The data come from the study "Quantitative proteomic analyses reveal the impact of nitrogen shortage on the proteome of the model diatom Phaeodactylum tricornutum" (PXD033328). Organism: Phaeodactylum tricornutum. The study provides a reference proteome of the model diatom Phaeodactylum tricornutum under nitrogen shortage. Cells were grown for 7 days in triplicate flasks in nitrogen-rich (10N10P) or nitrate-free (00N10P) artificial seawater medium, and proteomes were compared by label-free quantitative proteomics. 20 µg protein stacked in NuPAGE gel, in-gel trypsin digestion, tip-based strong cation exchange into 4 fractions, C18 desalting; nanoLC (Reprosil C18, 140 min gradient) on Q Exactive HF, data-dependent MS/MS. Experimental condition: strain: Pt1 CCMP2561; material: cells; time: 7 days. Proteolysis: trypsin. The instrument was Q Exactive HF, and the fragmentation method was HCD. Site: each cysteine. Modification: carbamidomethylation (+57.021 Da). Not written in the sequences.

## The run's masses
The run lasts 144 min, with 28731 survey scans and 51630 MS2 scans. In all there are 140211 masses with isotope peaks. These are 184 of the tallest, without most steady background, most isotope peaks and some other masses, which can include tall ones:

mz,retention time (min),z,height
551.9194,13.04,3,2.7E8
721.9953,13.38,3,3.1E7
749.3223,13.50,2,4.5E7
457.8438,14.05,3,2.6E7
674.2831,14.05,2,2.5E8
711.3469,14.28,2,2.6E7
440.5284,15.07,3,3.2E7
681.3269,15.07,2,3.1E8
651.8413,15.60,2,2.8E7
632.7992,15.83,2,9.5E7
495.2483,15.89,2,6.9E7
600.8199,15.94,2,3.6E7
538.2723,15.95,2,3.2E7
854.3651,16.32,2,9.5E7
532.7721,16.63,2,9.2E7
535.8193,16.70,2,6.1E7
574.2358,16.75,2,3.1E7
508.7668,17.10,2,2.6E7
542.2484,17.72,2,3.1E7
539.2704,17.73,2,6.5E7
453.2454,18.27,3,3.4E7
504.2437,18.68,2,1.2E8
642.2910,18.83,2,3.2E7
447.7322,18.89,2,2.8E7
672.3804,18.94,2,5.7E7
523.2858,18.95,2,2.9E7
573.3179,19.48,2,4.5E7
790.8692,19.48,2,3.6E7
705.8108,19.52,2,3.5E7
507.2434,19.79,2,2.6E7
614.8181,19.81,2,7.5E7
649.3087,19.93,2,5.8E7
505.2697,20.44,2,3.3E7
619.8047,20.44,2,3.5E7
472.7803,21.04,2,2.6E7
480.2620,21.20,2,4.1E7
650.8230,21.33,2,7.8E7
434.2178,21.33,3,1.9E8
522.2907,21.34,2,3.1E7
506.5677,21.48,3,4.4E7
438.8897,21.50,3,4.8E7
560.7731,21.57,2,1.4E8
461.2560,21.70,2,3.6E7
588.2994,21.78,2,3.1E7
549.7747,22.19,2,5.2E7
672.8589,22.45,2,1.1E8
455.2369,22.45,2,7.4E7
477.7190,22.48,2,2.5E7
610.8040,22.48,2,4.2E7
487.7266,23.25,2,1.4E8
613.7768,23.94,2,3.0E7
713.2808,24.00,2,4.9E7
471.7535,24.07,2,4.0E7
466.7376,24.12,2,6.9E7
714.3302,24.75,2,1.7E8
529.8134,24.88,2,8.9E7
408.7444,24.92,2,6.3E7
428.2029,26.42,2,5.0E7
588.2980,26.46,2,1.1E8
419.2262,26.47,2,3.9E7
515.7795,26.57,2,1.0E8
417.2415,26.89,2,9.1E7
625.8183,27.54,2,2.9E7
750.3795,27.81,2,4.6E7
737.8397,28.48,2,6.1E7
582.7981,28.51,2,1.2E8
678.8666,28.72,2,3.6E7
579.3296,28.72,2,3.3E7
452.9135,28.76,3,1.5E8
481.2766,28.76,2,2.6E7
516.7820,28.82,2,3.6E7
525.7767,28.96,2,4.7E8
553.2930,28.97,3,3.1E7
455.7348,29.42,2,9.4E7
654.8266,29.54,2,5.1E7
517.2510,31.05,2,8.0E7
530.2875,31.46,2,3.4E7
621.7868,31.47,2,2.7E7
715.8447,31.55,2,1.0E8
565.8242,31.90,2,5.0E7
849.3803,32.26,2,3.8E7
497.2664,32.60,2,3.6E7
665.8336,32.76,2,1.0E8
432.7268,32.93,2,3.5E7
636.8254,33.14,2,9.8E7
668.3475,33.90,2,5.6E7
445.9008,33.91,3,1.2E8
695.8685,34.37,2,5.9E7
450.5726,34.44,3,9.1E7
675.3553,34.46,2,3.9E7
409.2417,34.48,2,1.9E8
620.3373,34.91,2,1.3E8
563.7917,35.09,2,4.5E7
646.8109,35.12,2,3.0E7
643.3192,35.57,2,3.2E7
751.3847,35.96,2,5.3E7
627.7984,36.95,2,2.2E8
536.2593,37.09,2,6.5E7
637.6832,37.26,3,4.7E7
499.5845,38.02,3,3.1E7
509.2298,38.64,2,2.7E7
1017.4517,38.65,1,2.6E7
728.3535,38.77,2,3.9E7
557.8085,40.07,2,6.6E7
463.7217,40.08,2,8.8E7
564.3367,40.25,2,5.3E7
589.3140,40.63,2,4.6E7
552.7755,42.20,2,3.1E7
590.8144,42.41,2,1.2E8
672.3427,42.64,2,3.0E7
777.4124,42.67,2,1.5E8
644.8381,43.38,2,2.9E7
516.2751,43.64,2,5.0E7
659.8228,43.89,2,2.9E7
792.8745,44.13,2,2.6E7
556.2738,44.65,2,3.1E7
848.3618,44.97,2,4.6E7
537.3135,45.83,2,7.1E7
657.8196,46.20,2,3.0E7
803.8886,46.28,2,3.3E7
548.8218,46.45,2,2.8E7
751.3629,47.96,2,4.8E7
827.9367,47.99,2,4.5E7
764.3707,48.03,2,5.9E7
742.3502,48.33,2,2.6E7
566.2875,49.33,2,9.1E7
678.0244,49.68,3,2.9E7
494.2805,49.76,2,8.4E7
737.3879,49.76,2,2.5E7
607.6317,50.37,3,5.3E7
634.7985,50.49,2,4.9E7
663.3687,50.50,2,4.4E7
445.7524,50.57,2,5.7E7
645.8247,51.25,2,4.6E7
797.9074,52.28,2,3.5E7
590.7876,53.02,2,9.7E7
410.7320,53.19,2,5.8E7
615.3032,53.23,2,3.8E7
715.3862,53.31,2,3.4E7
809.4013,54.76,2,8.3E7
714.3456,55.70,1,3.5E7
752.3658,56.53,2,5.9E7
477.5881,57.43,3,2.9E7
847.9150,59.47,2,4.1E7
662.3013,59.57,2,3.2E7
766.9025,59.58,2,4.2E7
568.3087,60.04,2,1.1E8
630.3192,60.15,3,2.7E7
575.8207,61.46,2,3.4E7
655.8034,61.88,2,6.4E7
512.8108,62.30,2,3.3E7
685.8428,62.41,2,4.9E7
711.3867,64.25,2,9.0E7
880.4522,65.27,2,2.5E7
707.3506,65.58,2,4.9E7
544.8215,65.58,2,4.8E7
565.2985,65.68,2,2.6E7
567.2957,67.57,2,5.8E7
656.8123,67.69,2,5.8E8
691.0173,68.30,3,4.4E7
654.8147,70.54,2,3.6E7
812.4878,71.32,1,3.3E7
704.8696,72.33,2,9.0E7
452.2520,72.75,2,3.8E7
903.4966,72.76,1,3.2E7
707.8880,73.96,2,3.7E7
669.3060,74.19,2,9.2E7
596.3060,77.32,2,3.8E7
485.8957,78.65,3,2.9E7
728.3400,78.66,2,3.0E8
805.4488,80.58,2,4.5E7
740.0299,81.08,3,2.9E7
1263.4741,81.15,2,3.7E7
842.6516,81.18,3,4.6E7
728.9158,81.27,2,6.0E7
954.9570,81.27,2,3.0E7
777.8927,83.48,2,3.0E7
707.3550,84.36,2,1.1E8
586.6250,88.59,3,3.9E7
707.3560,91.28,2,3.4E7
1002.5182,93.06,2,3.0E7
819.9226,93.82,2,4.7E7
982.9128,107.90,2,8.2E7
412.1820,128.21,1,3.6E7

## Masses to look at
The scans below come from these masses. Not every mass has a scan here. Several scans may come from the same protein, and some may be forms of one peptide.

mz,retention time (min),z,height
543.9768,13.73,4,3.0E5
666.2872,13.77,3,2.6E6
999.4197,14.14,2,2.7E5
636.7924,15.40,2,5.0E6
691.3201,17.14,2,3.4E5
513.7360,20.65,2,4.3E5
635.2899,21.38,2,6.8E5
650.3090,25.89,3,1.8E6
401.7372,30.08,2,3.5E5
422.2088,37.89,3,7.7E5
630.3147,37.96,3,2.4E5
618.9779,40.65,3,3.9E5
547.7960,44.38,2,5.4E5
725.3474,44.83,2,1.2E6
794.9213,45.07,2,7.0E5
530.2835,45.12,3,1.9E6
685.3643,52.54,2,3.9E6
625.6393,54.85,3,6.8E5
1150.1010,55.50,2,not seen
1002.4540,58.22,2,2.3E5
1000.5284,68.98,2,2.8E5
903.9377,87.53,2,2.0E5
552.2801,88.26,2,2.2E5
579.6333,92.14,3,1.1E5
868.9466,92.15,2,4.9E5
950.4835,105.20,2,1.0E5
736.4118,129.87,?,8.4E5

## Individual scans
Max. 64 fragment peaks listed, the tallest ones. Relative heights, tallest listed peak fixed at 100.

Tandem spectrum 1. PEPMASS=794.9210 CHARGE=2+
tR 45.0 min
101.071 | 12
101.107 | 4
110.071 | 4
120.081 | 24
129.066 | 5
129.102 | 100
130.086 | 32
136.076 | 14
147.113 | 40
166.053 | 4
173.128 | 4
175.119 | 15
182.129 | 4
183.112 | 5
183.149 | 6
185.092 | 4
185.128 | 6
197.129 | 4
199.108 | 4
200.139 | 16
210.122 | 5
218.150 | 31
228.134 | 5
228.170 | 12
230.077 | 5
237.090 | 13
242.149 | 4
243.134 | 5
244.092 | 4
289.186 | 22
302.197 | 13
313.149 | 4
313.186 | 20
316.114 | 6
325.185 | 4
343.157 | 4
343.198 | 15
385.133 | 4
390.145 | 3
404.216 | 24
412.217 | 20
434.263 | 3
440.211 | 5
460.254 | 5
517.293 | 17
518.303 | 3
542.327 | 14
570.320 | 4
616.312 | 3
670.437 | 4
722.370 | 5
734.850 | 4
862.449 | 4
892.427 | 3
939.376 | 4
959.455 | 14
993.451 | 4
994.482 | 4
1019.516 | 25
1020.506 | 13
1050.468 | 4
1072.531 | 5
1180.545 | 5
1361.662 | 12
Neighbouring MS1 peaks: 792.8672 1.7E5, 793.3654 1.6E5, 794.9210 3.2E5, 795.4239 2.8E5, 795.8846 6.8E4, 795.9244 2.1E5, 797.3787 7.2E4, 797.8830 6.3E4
Assigned peaks: 147.113 y1 | 218.150 y2 | 289.186 y3 | 404.216 y4 | 517.293 y5 | 1019.516 y10 | 1361.662 y13 | 228.170 b2 | 343.198 b3 | 570.320 b5 | 959.455 b9 | 1072.531 b10 | 129.102 y1-H2O | 130.086 y1-NH3 | 200.139 y2-H2O | 722.370 y14-NH3++ | 325.185 b3-H2O | 440.211 b4-NH3 | 101.107 a1 | 542.327 a5 | 390.145 internal-GTCA
Peptide candidates:
#1 KVDNIGTCALIDAAK | 99%
Source protein: NAD(P)-binding domain-containing protein (PHATRDRAFT_10747, B7FUD8)

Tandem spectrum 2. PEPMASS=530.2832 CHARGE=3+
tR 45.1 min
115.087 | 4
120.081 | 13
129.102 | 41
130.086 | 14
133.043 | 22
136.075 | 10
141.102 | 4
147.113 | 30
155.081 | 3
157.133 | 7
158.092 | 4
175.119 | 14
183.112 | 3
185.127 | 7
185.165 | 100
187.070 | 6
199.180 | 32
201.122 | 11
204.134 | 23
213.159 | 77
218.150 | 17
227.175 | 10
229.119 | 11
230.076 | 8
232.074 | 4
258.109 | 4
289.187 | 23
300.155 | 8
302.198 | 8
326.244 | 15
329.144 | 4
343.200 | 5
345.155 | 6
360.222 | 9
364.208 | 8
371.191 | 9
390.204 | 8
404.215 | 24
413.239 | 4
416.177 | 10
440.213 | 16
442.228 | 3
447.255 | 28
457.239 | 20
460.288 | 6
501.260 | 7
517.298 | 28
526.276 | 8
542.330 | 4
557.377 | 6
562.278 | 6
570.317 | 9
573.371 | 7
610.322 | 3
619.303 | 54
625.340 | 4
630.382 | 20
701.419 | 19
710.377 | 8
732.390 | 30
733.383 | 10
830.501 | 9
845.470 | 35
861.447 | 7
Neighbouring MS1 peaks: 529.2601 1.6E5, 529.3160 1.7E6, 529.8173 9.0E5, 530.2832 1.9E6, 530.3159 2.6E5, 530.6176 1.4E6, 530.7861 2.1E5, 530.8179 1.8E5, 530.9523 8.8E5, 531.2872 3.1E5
Same neutral mass as scan 1, in a different charge state and at about the same time. The peaks in common include that scan's b3, y1, y2, y3, y4 and y5.
Assigned peaks: 147.113 y1 | 218.150 y2 | 289.187 y3 | 404.215 y4 | 517.298 y5 | 630.382 y6 | 701.419 y7 | 861.447 y8 | 343.200 b3 | 457.239 b4 | 129.102 y1-H2O | 130.086 y1-NH3 | 201.122 y2-NH3 | 501.260 y10-H2O++ | 440.213 b4-NH3 | 610.322 b6-NH3 | 710.377 b7-H2O | 258.109 internal-DAA | 300.155 internal-IDA | 329.144 internal-VDN | 371.191 internal-IDAA | 413.239 internal-ALID | 442.228 internal-VDNI | 133.043 immonium C(cam)
Peptide candidates:
#1 KVDNIGTCALIDAAK | 99%
Source protein: NAD(P)-binding domain-containing protein (PHATRDRAFT_10747, B7FUD8)

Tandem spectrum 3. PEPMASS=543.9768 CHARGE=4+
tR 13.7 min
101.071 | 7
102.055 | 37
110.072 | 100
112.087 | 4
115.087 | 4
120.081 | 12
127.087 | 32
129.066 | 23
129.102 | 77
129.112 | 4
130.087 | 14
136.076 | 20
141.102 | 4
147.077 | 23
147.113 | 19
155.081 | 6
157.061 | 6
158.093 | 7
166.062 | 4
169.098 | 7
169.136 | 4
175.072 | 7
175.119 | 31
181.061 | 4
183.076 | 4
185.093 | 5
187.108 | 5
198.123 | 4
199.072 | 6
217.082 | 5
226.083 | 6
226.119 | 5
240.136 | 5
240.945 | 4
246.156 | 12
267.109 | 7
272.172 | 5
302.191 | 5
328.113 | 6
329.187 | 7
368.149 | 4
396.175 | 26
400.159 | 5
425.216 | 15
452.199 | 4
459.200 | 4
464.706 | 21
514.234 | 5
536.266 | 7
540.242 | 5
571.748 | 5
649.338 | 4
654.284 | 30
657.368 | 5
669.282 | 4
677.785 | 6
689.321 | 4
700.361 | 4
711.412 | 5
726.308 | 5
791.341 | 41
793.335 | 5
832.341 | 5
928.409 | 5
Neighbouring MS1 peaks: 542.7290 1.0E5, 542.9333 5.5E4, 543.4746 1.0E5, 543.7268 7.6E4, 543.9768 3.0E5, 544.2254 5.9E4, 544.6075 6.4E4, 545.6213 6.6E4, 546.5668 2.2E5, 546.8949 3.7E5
Assigned peaks: 175.119 y1 | 425.216 y3 | 540.242 y4 | 654.284 y5 | 791.341 y6 | 396.175 y6++ | 928.409 y7 | 464.706 y7++ | 514.234 y8++ | 571.748 y9++ | 677.785 y11++ | 452.199 y11+++ | 175.072 b2 | 158.093 y1-NH3 | 669.282 y11-NH3++ | 726.308 y12-NH3++ | 157.061 b2-H2O | 400.159 b7-H2O++ | 147.077 a2 | 267.109 internal-HE | 328.113 internal-PDD | 102.055 immonium E | 110.072 immonium H | 112.087 immonium R-NH3 | 120.081 immonium F | 129.112 immonium R | 136.076 immonium Y
Peptide candidates:
#1 SSDFHENPDDVHHNDSYR picked at isotope +2 | 98%
Source protein: DRTGG domain-containing protein (PHATRDRAFT_50625, B7GER1)

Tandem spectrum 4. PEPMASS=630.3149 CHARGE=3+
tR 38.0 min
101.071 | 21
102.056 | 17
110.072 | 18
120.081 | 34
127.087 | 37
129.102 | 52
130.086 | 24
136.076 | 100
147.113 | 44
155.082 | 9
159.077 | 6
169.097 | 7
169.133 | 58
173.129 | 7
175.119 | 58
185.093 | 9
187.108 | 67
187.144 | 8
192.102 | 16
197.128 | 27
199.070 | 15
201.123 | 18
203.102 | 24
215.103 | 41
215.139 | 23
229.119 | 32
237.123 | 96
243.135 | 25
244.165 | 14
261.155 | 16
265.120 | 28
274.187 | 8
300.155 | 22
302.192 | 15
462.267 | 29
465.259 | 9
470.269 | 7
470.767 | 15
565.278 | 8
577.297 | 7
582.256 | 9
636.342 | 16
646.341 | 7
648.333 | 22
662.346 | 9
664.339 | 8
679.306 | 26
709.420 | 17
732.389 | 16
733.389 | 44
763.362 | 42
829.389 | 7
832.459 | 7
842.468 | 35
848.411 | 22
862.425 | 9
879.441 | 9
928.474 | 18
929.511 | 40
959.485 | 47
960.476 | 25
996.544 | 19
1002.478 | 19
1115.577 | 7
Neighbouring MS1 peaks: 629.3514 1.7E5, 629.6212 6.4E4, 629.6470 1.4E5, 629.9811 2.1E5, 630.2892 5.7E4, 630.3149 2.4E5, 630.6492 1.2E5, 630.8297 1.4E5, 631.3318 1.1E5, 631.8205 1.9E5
Assigned peaks: 175.119 y1 | 274.187 y2 | 462.267 y4 | 577.297 y5 | 648.333 y6 | 763.362 y7 | 862.425 y8 | 959.485 y9 | 1115.577 y11 | 265.120 b2 | 829.389 b7 | 848.411 b16-NH3++ | 237.123 a2 | 101.071 immonium Q | 102.056 immonium E | 110.072 immonium H | 136.076 immonium Y
Peptide candidates:
#1 TYLQEHGVPVDADTSVR picked at isotope +2 | 99%
Source protein: Arf-GAP domain-containing protein (PHATRDRAFT_50442, B7GE48)

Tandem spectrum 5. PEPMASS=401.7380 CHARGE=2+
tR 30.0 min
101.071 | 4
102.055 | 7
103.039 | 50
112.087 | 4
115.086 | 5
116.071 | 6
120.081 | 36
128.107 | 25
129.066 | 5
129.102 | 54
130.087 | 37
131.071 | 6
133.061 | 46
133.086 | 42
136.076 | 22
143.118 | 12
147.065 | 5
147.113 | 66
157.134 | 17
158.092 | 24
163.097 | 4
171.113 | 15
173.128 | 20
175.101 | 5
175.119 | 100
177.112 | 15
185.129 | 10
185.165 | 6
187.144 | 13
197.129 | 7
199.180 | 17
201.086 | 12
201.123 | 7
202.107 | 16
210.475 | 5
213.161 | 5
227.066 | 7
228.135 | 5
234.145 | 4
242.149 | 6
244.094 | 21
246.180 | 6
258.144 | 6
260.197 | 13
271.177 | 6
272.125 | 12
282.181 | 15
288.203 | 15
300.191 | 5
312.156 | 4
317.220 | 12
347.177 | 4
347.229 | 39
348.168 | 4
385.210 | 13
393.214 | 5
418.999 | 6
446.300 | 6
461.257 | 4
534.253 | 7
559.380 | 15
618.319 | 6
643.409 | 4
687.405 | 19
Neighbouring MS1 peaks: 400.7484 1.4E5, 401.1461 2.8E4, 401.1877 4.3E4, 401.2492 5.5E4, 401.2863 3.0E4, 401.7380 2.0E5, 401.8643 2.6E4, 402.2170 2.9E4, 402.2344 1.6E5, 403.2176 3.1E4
Assigned peaks: 147.113 y1 | 260.197 y2 | 347.229 y3 | 446.300 y4 | 559.380 y5 | 244.094 b2 | 129.102 y1-H2O | 130.087 y1-NH3 | 227.066 b2-NH3 | 282.181 internal-LVS-H2O | 300.191 internal-LVS | 101.071 immonium Q
Peptide candidates:
#1 DQLVSLK | 90%
Source protein: Uncharacterized protein (PHATRDRAFT_35784, B7FZ90)

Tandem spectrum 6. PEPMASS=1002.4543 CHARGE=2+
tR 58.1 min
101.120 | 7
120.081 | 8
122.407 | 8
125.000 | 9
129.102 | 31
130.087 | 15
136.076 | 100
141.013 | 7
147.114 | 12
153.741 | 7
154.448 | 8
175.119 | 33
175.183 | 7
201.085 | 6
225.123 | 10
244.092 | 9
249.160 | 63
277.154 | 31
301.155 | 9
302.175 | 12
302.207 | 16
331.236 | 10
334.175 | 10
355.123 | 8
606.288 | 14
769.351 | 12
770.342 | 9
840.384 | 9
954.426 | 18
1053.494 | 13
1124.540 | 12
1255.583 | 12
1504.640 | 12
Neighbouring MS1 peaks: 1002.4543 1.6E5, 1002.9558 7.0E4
Assigned peaks: 147.114 y1 | 331.236 y3 | 606.288 y5 | 769.351 y6 | 840.384 y7 | 954.426 y8 | 1053.494 y9 | 1124.540 y10 | 277.154 b2 | 334.175 b3 | 129.102 y1-H2O | 130.087 y1-NH3 | 249.160 a2 | 201.085 internal-EA | 244.092 internal-NE | 136.076 immonium Y
Peptide candidates:
#1 YLGSSNEEAVNAYCDLAK | 99%
Source protein: NADP-dependent oxidoreductase domain-containing protein (PHATRDRAFT_42255, B7G8U4)

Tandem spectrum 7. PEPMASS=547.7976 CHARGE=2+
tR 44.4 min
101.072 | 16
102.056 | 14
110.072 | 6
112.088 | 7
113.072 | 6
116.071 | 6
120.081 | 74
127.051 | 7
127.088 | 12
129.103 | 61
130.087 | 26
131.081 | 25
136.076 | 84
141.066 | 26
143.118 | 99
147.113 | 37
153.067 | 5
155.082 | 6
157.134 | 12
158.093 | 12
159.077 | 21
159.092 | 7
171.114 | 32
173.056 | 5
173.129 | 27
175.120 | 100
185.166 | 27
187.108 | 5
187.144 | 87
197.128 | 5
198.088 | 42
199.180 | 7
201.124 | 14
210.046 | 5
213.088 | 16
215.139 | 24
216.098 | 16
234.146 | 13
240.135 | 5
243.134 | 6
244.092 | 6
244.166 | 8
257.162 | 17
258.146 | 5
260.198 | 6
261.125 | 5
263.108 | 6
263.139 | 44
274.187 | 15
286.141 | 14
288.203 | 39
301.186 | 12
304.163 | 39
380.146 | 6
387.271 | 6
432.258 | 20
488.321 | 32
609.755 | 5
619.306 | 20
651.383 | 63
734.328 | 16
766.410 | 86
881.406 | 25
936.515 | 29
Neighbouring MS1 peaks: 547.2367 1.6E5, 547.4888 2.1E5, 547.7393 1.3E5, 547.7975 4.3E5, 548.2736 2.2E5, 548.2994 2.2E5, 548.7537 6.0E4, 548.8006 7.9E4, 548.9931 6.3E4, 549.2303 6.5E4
Assigned peaks: 175.120 y1 | 274.187 y2 | 387.271 y3 | 488.321 y4 | 651.383 y5 | 766.410 y6 | 936.515 y8 | 159.077 b2 | 216.098 b3 | 158.093 y1-NH3 | 257.162 y2-NH3 | 141.066 b2-H2O | 198.088 b3-H2O | 131.081 a2 | 240.135 internal-SGL-H2O | 258.146 internal-SGL | 286.141 internal-GLD | 380.146 internal-DYT | 112.088 immonium R-NH3 | 136.076 immonium Y
Peptide candidates:
#1 ASGLDYTIVR | 99%
Source protein: NAD(P)-binding domain-containing protein (PHATRDRAFT_10747, B7FUD8)

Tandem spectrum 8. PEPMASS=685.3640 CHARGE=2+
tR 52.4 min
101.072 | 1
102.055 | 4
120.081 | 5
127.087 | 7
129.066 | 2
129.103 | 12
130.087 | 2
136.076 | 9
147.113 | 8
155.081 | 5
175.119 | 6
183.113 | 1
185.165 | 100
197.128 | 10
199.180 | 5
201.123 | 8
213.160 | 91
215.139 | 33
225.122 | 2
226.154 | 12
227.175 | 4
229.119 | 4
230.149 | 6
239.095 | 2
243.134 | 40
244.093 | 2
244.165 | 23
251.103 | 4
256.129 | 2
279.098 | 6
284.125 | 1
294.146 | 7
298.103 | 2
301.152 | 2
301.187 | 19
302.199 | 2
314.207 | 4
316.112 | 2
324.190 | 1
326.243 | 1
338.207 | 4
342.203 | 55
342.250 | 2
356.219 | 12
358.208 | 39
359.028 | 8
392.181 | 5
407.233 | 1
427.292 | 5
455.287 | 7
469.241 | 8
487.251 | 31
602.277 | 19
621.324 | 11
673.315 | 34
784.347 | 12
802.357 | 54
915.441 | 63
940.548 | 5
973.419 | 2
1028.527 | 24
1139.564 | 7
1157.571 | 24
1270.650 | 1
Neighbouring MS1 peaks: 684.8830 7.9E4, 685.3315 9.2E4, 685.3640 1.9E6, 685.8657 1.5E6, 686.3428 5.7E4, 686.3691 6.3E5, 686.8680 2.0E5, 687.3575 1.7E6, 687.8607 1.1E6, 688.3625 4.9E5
Assigned peaks: 147.113 y1 | 244.165 y2 | 301.187 y3 | 358.208 y4 | 487.251 y5 | 602.277 y6 | 673.315 y7 | 802.357 y8 | 915.441 y9 | 1028.527 y10 | 1157.571 y11 | 1270.650 y12 | 213.160 b2 | 342.203 b3 | 455.287 b4 | 129.103 y1-H2O | 130.087 y1-NH3 | 226.154 y2-H2O | 469.241 y5-H2O | 784.347 y8-H2O | 1139.564 y11-H2O | 324.190 b3-H2O | 185.165 a2 | 314.207 a3 | 427.292 a4 | 127.087 internal-GP-CO | 155.081 internal-GP | 199.180 internal-II-CO | 215.139 internal-LE-CO | 225.122 internal-LE-H2O | 227.175 internal-II | 243.134 internal-LE | 244.093 internal-EGG | 298.103 internal-EAD-H2O | 316.112 internal-EAD | 338.207 internal-LEI-H2O | 356.219 internal-LEI | 102.055 immonium E
Peptide candidates:
#1 VLEIIEADEGGPK | 99%
Source protein: NAD(P)-binding domain-containing protein (PHATRDRAFT_10747, B7FUD8)

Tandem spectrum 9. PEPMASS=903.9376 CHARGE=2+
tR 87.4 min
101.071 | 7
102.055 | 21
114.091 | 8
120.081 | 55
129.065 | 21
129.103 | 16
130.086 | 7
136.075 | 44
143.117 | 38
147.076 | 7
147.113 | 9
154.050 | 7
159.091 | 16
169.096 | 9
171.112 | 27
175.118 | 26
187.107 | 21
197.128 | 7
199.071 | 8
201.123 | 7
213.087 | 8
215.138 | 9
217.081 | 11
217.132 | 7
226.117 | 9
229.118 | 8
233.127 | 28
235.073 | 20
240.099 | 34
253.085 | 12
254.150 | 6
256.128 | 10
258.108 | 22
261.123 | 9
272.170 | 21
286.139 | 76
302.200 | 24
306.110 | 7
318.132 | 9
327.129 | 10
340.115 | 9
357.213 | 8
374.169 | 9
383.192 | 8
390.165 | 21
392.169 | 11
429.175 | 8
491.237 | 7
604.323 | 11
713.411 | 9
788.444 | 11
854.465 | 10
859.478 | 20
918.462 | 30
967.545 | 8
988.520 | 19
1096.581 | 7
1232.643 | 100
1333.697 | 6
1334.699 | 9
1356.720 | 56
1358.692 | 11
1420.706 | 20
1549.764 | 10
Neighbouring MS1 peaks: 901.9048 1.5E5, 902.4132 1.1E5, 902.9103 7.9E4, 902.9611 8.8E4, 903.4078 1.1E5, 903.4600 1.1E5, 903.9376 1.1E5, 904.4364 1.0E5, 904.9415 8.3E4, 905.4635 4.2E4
Assigned peaks: 175.118 y1 | 392.169 y3 | 491.237 y4 | 604.323 y5 | 788.444 y7 | 859.478 y8 | 988.520 y9 | 1232.643 y11 | 1333.697 y12 | 1549.764 y14 | 258.108 b2 | 240.099 b2-H2O | 327.129 b3-H2O | 102.055 a1 | 374.169 internal-PFE | 101.071 immonium Q | 120.081 immonium F | 1334.699 y12 M+1
Peptide candidates:
#1 EQSETPFEAALLVCGR | 99%
Source protein: DRTGG domain-containing protein (PHATRDRAFT_50625, B7GER1)

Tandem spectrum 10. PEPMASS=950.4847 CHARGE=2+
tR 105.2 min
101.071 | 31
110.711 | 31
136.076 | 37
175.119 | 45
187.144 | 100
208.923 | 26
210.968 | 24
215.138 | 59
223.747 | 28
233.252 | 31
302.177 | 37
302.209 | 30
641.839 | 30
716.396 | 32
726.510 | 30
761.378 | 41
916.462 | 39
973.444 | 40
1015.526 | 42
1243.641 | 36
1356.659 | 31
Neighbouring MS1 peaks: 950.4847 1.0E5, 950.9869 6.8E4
Assigned peaks: 175.119 y1 | 716.396 y6 | 916.462 y8 | 1015.526 y9 | 1243.641 y11 | 215.138 b2 | 187.144 a2 | 101.071 immonium Q
Peptide candidates:
#1 TIADQQEVVEALLDEAR | 90%
Source protein: Uncharacterized protein (PHATRDRAFT_47852, B7G550)

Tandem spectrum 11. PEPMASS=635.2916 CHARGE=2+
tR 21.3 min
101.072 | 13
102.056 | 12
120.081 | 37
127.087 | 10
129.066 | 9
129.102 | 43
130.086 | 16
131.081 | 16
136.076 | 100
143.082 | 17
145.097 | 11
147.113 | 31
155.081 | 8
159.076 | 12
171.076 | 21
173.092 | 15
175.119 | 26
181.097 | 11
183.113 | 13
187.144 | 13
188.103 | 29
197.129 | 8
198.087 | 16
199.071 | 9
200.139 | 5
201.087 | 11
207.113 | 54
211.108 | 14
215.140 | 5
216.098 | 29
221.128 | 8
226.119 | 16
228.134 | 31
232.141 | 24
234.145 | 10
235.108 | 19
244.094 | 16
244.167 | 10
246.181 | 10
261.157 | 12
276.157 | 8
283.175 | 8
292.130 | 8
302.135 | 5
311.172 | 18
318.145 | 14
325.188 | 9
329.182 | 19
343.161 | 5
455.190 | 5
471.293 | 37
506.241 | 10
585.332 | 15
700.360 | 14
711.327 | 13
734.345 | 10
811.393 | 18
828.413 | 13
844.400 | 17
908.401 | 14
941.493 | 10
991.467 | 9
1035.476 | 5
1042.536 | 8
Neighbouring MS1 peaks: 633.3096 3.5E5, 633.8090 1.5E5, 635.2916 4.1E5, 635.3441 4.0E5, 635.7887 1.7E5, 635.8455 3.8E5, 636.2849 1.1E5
Assigned peaks: 147.113 y1 | 261.157 y2 | 506.241 y4 | 318.145 y5++ | 734.345 y6 | 1035.476 y9 | 235.108 b2 | 129.102 y1-H2O | 130.086 y1-NH3 | 207.113 a2 | 302.135 internal-TAE | 343.161 internal-VEN | 102.056 immonium E | 136.076 immonium Y
Peptide candidates:
#1 AYTAEVENMNK | 99%
Source protein: a variant or close relative of Uncharacterized protein (PTTT1_LOCUS26527, A0A8J9SND8)

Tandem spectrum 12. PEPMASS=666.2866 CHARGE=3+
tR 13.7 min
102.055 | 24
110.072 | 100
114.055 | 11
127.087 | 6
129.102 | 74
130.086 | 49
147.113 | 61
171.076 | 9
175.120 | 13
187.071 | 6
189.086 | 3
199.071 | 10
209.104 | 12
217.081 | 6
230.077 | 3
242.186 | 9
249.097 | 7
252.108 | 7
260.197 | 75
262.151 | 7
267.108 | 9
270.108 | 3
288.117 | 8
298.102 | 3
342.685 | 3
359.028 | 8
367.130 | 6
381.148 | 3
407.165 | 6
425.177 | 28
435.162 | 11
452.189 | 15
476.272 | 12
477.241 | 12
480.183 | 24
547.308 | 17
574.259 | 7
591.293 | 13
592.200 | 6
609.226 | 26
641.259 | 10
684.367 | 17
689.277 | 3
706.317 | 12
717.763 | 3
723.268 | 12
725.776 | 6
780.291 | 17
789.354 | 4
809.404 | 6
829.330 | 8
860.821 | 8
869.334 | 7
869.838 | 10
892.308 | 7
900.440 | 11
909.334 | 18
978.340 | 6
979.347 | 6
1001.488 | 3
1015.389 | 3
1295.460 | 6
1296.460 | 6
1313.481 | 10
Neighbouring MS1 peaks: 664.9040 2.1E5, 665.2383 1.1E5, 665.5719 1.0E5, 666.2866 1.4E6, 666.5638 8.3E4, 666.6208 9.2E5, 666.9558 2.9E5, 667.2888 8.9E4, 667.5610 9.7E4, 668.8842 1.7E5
Assigned peaks: 147.113 y1 | 260.197 y2 | 476.272 y4 | 547.308 y5 | 684.367 y6 | 342.685 y6++ | 900.440 y8 | 1001.488 y9 | 114.055 b1 | 480.183 b4 | 609.226 b5 | 723.268 b6 | 780.291 b7 | 909.334 b8 | 1313.481 b12 | 725.776 b13++ | 869.334 b16++ | 129.102 y1-H2O | 130.086 y1-NH3 | 242.186 y2-H2O | 592.200 b5-NH3 | 892.308 b8-NH3 | 979.347 b9-NH3 | 1296.460 b12-NH3 | 860.821 b16-NH3++ | 452.189 a4 | 171.076 internal-ST-H2O | 187.071 internal-GE | 189.086 internal-ST | 199.071 internal-ES-H2O | 209.104 internal-HA | 217.081 internal-ES | 230.077 internal-DN | 249.097 internal-HE-H2O | 252.108 internal-NH | 267.108 internal-HE | 270.108 internal-ATD-H2O | 288.117 internal-ATD | 381.148 internal-NHE | 425.177 internal-SEHA | 102.055 immonium E | 110.072 immonium H | 869.838 b16++ M+1
Peptide candidates:
#1 [+42.0106]-ADNHENGESTSEHATDLK | 99%
Source protein: Small nuclear ribonucleoprotein Sm D2 (PHATR_33304, B5Y4X5)

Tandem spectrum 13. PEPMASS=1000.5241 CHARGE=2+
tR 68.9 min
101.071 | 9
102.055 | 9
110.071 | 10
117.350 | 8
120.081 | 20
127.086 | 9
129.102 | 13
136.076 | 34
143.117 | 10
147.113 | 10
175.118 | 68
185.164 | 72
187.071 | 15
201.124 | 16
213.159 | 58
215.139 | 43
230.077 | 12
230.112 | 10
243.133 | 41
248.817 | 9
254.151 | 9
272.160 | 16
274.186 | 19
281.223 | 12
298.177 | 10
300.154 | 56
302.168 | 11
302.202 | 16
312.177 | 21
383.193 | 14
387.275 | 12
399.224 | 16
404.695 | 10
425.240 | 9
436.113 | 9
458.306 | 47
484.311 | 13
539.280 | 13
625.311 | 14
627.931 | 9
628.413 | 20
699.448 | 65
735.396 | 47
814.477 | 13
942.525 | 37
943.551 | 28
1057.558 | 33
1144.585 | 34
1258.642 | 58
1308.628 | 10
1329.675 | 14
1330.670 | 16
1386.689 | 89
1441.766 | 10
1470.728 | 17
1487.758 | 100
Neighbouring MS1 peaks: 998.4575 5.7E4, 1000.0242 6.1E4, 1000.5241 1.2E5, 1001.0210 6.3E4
Assigned peaks: none
Peptide candidates: unknown

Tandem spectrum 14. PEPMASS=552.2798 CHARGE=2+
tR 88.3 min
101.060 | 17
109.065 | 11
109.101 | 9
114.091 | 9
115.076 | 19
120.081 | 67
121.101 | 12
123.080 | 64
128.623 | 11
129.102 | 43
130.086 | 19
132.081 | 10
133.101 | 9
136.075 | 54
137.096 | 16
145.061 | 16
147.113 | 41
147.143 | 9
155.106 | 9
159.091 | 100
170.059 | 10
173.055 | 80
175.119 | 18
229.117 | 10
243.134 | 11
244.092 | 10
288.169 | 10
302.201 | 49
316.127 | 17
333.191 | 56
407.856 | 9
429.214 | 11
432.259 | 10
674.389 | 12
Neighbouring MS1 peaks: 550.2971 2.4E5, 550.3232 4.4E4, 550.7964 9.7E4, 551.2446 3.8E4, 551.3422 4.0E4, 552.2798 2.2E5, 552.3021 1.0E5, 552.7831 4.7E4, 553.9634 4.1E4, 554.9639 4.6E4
Assigned peaks: 147.113 y1 | 333.191 y2 | 432.259 y3 | 674.389 y5 | 173.055 b2 | 244.092 b3 | 129.102 y1-H2O | 130.086 y1-NH3 | 145.061 a2 | 243.134 internal-EL | 316.127 internal-WE | 429.214 internal-WEL | 159.091 immonium W
Peptide candidates:
#1 DGAWELVWK | 99%
Source protein: Uncharacterized protein (PHATRDRAFT_bd1714, B7S492)

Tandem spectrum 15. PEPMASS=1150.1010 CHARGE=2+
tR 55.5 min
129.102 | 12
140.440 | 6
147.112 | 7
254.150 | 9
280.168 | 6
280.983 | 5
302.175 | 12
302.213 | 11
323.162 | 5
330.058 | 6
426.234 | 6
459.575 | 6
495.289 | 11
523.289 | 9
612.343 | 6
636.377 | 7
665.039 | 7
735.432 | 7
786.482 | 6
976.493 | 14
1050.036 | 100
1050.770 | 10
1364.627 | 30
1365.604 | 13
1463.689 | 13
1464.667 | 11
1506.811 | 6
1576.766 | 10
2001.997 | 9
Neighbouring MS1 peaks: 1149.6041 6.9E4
Assigned peaks: 976.493 y9 | 1364.627 y13 | 1463.689 y14 | 1576.766 y15 | 2001.997 y20 | 1050.036 y21++ | 495.289 b5 | 280.168 b3-NH3 | 426.234 internal-PTGGL
Peptide candidates:
#1 AKPPTGGLIVSGEDTLNSGEISR picked at isotope +1 | 90%
Source protein: NAD(P)-binding domain-containing protein (PHATRDRAFT_10747, B7FUD8)

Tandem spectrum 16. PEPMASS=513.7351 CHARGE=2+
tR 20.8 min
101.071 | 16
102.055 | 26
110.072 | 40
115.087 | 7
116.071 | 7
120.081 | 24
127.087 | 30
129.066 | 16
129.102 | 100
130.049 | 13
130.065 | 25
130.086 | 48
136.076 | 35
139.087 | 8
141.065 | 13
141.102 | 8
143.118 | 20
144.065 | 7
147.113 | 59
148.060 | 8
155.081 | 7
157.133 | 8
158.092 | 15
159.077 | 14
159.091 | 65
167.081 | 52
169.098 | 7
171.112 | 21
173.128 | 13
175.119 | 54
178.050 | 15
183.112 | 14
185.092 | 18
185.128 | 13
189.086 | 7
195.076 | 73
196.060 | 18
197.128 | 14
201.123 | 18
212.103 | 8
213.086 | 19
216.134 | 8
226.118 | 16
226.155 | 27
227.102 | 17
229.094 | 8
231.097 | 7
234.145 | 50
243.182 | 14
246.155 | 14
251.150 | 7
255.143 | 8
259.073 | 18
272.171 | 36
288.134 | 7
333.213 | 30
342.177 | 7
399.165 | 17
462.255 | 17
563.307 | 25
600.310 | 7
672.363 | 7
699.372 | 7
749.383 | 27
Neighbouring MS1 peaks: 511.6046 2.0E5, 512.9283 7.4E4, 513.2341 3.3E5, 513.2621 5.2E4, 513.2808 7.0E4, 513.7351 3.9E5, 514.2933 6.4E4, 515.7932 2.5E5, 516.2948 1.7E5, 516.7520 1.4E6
Assigned peaks: 147.113 y1 | 234.145 y2 | 333.213 y3 | 462.255 y4 | 563.307 y5 | 749.383 y6 | 129.102 y1-H2O | 130.086 y1-NH3 | 216.134 y2-H2O | 213.086 b2-CH4SO | 259.073 b2-H2O | 399.165 b3-CH4SO | 102.055 a1 | 159.091 immonium W
Peptide candidates:
#1 EM[+15.9949]WTEVSK picked at isotope +1 | 99%
Source protein: Small nuclear ribonucleoprotein Sm D2 (PHATR_33304, B5Y4X5)

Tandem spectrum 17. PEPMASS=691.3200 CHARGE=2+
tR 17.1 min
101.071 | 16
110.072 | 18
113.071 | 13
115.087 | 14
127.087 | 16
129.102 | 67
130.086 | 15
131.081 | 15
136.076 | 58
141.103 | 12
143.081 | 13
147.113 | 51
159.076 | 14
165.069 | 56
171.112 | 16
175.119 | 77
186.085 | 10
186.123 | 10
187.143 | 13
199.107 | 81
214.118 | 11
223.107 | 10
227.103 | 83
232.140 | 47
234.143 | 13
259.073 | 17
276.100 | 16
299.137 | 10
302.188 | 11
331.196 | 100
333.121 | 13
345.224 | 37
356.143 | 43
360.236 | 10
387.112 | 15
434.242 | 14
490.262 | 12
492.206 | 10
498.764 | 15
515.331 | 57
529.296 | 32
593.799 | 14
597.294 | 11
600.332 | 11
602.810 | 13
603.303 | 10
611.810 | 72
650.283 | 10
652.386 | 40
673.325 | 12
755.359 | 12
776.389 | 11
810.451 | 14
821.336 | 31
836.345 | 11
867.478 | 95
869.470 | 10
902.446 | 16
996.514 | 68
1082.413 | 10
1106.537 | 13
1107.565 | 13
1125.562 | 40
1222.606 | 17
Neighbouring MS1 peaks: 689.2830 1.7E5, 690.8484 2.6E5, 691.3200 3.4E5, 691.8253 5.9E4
Assigned peaks: 147.113 y1 | 234.143 y2 | 331.196 y3 | 529.296 y5 | 600.332 y6 | 902.446 y10 | 1106.537 y12 | 276.100 b2 | 333.121 b3 | 129.102 y1-H2O | 130.086 y1-NH3 | 259.073 b2-NH3 | 101.071 immonium Q
Peptide candidates:
#1 M[+15.9949]QGFGSSAAPTPSK | 90%
Source protein: Arf-GAP domain-containing protein (PHATRDRAFT_50442, B7GE48)
Probably co-isolated: GTPEEGGTHGIIGR/2 at m/z 690.85, with 159.076 b2 | 175.119 y1 | 232.140 y2 | 345.224 y3 | 515.331 y5 | 652.386 y6 | 810.451 y8 | 867.478 y9 | 996.514 y10 | 1125.562 y11 | 1222.606 y12

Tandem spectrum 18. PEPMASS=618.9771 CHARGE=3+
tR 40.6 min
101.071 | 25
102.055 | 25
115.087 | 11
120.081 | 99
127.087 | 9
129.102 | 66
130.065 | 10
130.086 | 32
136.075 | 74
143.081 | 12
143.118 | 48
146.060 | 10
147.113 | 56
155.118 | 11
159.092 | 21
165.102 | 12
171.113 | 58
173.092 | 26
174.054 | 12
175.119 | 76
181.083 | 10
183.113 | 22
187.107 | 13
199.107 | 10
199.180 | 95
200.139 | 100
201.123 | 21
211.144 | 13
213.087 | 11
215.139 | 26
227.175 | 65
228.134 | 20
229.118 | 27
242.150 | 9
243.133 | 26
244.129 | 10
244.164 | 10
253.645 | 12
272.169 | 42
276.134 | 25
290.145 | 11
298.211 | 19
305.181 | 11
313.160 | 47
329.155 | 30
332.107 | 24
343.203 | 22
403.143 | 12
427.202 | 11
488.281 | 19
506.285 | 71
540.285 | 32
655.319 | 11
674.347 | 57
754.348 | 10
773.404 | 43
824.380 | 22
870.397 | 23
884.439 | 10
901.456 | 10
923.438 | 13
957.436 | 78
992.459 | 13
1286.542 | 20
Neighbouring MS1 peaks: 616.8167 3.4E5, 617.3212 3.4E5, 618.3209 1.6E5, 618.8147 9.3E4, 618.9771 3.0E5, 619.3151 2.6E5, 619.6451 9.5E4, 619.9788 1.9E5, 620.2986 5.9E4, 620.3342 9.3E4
Assigned peaks: 175.119 y1 | 290.145 y2 | 427.202 y3 | 540.285 y4 | 655.319 y5 | 870.397 y7 | 957.436 y8 | 1286.542 y11 | 227.175 b2 | 298.211 b3 | 199.180 a2 | 242.150 internal-AVA | 332.107 internal-TDD | 403.143 internal-ATDD | 101.071 immonium Q
Peptide candidates:
#1 LLAVATDDVSSQDLHDR | 99%
Source protein: Beta-adaptin appendage C-terminal subdomain domain-containing protein (AP4beta, B7G374)

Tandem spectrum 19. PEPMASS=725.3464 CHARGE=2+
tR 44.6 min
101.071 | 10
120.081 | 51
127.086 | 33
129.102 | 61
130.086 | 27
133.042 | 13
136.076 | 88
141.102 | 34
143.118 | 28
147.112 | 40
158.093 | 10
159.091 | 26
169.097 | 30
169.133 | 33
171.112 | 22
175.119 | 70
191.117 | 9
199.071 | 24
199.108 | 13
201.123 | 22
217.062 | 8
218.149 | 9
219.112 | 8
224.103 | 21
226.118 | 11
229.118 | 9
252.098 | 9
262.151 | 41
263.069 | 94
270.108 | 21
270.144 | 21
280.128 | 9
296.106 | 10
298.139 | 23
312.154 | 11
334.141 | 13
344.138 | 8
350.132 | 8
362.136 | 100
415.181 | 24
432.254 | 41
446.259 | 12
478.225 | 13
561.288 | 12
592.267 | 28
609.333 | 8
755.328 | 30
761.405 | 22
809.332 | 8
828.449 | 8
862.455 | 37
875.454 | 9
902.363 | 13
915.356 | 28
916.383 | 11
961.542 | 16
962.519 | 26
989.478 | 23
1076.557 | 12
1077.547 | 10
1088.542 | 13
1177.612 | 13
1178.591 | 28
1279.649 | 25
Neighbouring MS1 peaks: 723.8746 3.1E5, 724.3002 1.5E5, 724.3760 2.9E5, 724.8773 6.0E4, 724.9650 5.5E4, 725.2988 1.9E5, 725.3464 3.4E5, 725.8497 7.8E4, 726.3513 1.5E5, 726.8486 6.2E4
Assigned peaks: 147.112 y1 | 218.149 y2 | 446.259 y4 | 561.288 y5 | 761.405 y7 | 875.454 y8 | 989.478 y9 | 1088.542 y10 | 263.069 b2 | 362.136 b3 | 129.102 y1-H2O | 130.086 y1-NH3 | 201.123 y2-NH3 | 199.071 b2-CH4SO | 298.139 b3-CH4SO | 334.141 a3 | 415.181 internal-DDLA
Peptide candidates:
#1 M[+15.9949]DVVNNSIDDLAK | 99%
Source protein: NAD(P)-binding domain-containing protein (PHATRDRAFT_10747, B7FUD8)

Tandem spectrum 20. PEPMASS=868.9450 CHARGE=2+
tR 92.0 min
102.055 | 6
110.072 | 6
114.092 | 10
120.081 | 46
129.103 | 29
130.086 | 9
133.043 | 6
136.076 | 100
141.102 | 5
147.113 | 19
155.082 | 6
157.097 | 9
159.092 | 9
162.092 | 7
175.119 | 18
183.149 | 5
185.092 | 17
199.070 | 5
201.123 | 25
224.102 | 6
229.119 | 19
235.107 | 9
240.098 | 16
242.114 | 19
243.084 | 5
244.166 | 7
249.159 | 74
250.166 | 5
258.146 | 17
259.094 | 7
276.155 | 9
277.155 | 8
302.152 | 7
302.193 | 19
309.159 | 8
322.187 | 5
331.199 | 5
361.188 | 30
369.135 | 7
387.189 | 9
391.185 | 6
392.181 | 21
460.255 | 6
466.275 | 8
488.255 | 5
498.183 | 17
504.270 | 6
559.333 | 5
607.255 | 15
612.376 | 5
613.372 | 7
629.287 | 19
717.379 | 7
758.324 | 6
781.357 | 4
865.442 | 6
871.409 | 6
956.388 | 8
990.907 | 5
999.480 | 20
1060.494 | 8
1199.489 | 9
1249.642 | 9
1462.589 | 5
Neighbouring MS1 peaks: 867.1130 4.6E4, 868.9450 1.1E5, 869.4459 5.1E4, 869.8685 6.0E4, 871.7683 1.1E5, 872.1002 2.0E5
Assigned peaks: 147.113 y1 | 276.155 y2 | 391.185 y3 | 504.270 y4 | 717.379 y7 | 1249.642 y12 | 185.092 b2 | 242.114 b3 | 488.255 b5 | 129.103 y1-H2O | 130.086 y1-NH3 | 258.146 y2-H2O | 224.102 b3-H2O | 157.097 a2 | 460.255 a5 | 302.152 internal-PGF | 361.188 internal-FGGV | 102.055 immonium E | 120.081 immonium F
Peptide candidates:
#1 SPGFVVTNAFGGVLDEK | 99%
Source protein: NAD(P)-binding domain-containing protein (PHATRDRAFT_10747, B7FUD8)

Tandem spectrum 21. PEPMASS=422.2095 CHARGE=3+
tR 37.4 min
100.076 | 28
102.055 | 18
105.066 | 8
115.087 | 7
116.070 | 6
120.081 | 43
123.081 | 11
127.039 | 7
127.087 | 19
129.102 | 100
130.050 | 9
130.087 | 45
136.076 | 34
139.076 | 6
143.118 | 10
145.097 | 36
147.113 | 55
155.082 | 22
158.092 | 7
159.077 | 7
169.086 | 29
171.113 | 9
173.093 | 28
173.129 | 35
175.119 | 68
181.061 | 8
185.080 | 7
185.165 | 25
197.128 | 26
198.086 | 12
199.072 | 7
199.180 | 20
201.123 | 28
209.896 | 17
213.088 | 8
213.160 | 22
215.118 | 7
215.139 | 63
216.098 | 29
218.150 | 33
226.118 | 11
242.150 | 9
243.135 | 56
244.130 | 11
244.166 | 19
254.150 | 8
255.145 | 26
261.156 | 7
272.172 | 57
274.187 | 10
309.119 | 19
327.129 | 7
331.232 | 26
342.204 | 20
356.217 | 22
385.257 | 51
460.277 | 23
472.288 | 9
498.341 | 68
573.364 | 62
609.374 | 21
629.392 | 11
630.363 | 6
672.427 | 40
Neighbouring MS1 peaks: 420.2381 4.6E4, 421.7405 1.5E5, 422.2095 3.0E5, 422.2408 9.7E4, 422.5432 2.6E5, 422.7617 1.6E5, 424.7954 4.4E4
Assigned peaks: none
Peptide candidates: no peptide assigned

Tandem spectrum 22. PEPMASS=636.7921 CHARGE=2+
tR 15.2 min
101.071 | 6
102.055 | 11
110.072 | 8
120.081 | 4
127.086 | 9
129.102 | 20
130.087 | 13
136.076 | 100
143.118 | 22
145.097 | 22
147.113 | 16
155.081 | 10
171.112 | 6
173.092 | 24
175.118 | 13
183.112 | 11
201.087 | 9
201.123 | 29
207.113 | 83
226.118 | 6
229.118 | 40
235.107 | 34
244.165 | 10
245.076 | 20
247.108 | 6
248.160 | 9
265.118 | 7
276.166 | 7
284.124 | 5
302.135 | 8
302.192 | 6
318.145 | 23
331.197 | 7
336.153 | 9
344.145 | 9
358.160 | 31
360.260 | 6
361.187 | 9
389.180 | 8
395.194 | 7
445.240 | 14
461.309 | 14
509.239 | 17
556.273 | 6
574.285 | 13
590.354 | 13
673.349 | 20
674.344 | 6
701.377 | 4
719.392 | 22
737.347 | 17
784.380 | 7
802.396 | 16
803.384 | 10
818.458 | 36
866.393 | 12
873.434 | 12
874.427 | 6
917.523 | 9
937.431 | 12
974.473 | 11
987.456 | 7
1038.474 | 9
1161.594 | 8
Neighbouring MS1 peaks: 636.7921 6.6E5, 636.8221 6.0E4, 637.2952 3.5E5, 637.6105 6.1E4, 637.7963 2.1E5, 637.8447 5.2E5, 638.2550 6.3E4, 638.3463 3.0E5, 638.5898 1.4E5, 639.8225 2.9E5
Assigned peaks: 147.113 y1 | 248.160 y2 | 395.194 y3 | 509.239 y4 | 737.347 y6 | 866.393 y7 | 937.431 y8 | 1038.474 y9 | 235.107 b2 | 336.153 b3 | 129.102 y1-H2O | 130.087 y1-NH3 | 331.197 y3-CH4SO | 445.240 y4-CH4SO | 574.285 y5-CH4SO | 673.349 y6-CH4SO | 802.396 y7-CH4SO | 873.434 y8-CH4SO | 974.473 y9-CH4SO | 318.145 b3-H2O | 389.180 b4-H2O | 207.113 a2 | 284.124 internal-TAE-H2O | 302.135 internal-TAE | 358.160 internal-EVE | 102.055 immonium E | 136.076 immonium Y
Peptide candidates:
#1 AYTAEVENM[+15.9949]TK | 99%
Source protein: Uncharacterized protein (PTTT1_LOCUS26527, A0A8J9SND8)

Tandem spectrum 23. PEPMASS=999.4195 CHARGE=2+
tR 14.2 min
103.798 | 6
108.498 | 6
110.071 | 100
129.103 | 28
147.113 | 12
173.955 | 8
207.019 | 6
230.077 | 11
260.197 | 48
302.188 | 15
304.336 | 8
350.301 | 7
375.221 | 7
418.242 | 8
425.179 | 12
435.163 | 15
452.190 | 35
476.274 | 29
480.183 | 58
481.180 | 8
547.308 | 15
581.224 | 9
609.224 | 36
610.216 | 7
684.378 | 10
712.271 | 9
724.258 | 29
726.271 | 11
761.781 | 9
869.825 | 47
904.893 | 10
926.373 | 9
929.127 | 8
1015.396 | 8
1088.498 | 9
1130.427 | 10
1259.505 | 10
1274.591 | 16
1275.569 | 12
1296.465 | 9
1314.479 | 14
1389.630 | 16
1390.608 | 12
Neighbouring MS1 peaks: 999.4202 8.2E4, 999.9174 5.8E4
Compared with scan 12, the neutral mass is about 0.99 Da heavier. The peaks in common include that scan's y1, y2, y4, y5 and y6. Shifted by that mass, divided by the ion's charge: scan 12's b4 to 481.180, b5 to 610.216, b6 to 724.258, b12 to 1314.479, b13++ to 726.271.
Assigned peaks: 147.113 y1 | 260.197 y2 | 375.221 y3 | 476.274 y4 | 547.308 y5 | 684.378 y6 | 1274.591 y12 | 230.077 b2 | 481.180 b4 | 610.216 b5 | 724.258 b6 | 1314.479 b12 | 726.271 b13++ | 761.781 b14++ | 869.825 b16++ | 926.373 b17++ | 129.103 y1-H2O | 1296.465 b12-H2O | 425.179 internal-SEHA | 110.071 immonium H
Peptide candidates:
#1 [+43.0058]-ADNHENGESTSEHATDLK | 55%
#2 something unlisted | 45%
Source protein: Small nuclear ribonucleoprotein Sm D2 (PHATR_33304, B5Y4X5), if the peptide is right

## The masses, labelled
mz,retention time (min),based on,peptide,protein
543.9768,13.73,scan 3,SSDFHENPDDVHHNDSYR picked at isotope +2,DRTGG domain-containing protein (B7GER1)
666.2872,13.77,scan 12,[+42.0106]-ADNHENGESTSEHATDLK,Small nuclear ribonucleoprotein Sm D2 (B5Y4X5)
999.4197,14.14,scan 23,[+43.0058]-ADNHENGESTSEHATDLK (uncertain),"Small nuclear ribonucleoprotein Sm D2 (B5Y4X5), if the peptide is right"
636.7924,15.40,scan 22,AYTAEVENM[+15.9949]TK,Uncharacterized protein (A0A8J9SND8)
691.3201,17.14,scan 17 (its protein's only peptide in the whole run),M[+15.9949]QGFGSSAAPTPSK,Arf-GAP domain-containing protein (B7GE48) (rests on one peptide)
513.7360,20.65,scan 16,EM[+15.9949]WTEVSK picked at isotope +1,Small nuclear ribonucleoprotein Sm D2 (B5Y4X5)
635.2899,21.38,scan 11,AYTAEVENMNK,a variant or close relative of Uncharacterized protein (A0A8J9SND8)
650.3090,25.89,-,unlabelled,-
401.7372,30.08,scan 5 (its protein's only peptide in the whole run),DQLVSLK,Uncharacterized protein (B7FZ90) (rests on one peptide)
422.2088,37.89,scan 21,unlabelled,-
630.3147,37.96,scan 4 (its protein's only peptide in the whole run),TYLQEHGVPVDADTSVR picked at isotope +2,Arf-GAP domain-containing protein (B7GE48) (rests on one peptide)
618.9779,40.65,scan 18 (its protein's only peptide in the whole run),LLAVATDDVSSQDLHDR,AP4beta (rests on one peptide)
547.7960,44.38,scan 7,ASGLDYTIVR,NAD(P)-binding domain-containing protein (B7FUD8)
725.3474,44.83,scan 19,M[+15.9949]DVVNNSIDDLAK,NAD(P)-binding domain-containing protein (B7FUD8)
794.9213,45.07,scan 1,KVDNIGTCALIDAAK,NAD(P)-binding domain-containing protein (B7FUD8)
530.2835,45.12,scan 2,KVDNIGTCALIDAAK,NAD(P)-binding domain-containing protein (B7FUD8)
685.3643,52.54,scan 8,VLEIIEADEGGPK,NAD(P)-binding domain-containing protein (B7FUD8)
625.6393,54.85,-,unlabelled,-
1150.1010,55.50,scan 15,AKPPTGGLIVSGEDTLNSGEISR picked at isotope +1,NAD(P)-binding domain-containing protein (B7FUD8)
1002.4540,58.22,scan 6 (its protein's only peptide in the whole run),YLGSSNEEAVNAYCDLAK,NADP-dependent oxidoreductase domain-containing protein (B7G8U4) (rests on one peptide)
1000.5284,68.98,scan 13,unlabelled,-
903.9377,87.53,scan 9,EQSETPFEAALLVCGR,DRTGG domain-containing protein (B7GER1)
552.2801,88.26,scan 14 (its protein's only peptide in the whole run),DGAWELVWK,Uncharacterized protein (B7S492) (rests on one peptide)
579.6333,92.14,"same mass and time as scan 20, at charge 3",SPGFVVTNAFGGVLDEK,NAD(P)-binding domain-containing protein (B7FUD8)
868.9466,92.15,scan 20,SPGFVVTNAFGGVLDEK,NAD(P)-binding domain-containing protein (B7FUD8)
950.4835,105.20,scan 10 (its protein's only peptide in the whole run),TIADQQEVVEALLDEAR,Uncharacterized protein (B7G550) (rests on one peptide)
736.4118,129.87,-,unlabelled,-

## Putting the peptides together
- Scans 1, 2, 7, 8, 15, 19 and 20: 6 peptides of NAD(P)-binding domain-containing protein (PHATRDRAFT_10747, B7FUD8). These scans cover residues 65-77, 105-119, 145-161, 170-179, 185-207 and 227-239 of its 246 residues.
- Scans 3 and 9: 2 peptides of DRTGG domain-containing protein (PHATRDRAFT_50625, B7GER1). These scans cover residues 36-53 and 388-403 of its 495 residues.
- Scans 4 and 17: 2 peptides of Arf-GAP domain-containing protein (PHATRDRAFT_50442, B7GE48). These scans cover residues 98-114 and 157-170 of its 196 residues.
- Scans 11 and 22: 2 peptides of Uncharacterized protein (PTTT1_LOCUS26527, A0A8J9SND8) or of its close relatives.
- Scans 12 and 16: 2 peptides of Small nuclear ribonucleoprotein Sm D2 (PHATR_33304, B5Y4X5). These scans cover residues 2-19 and 66-73 of its 122 residues. Scan 23 may belong here too.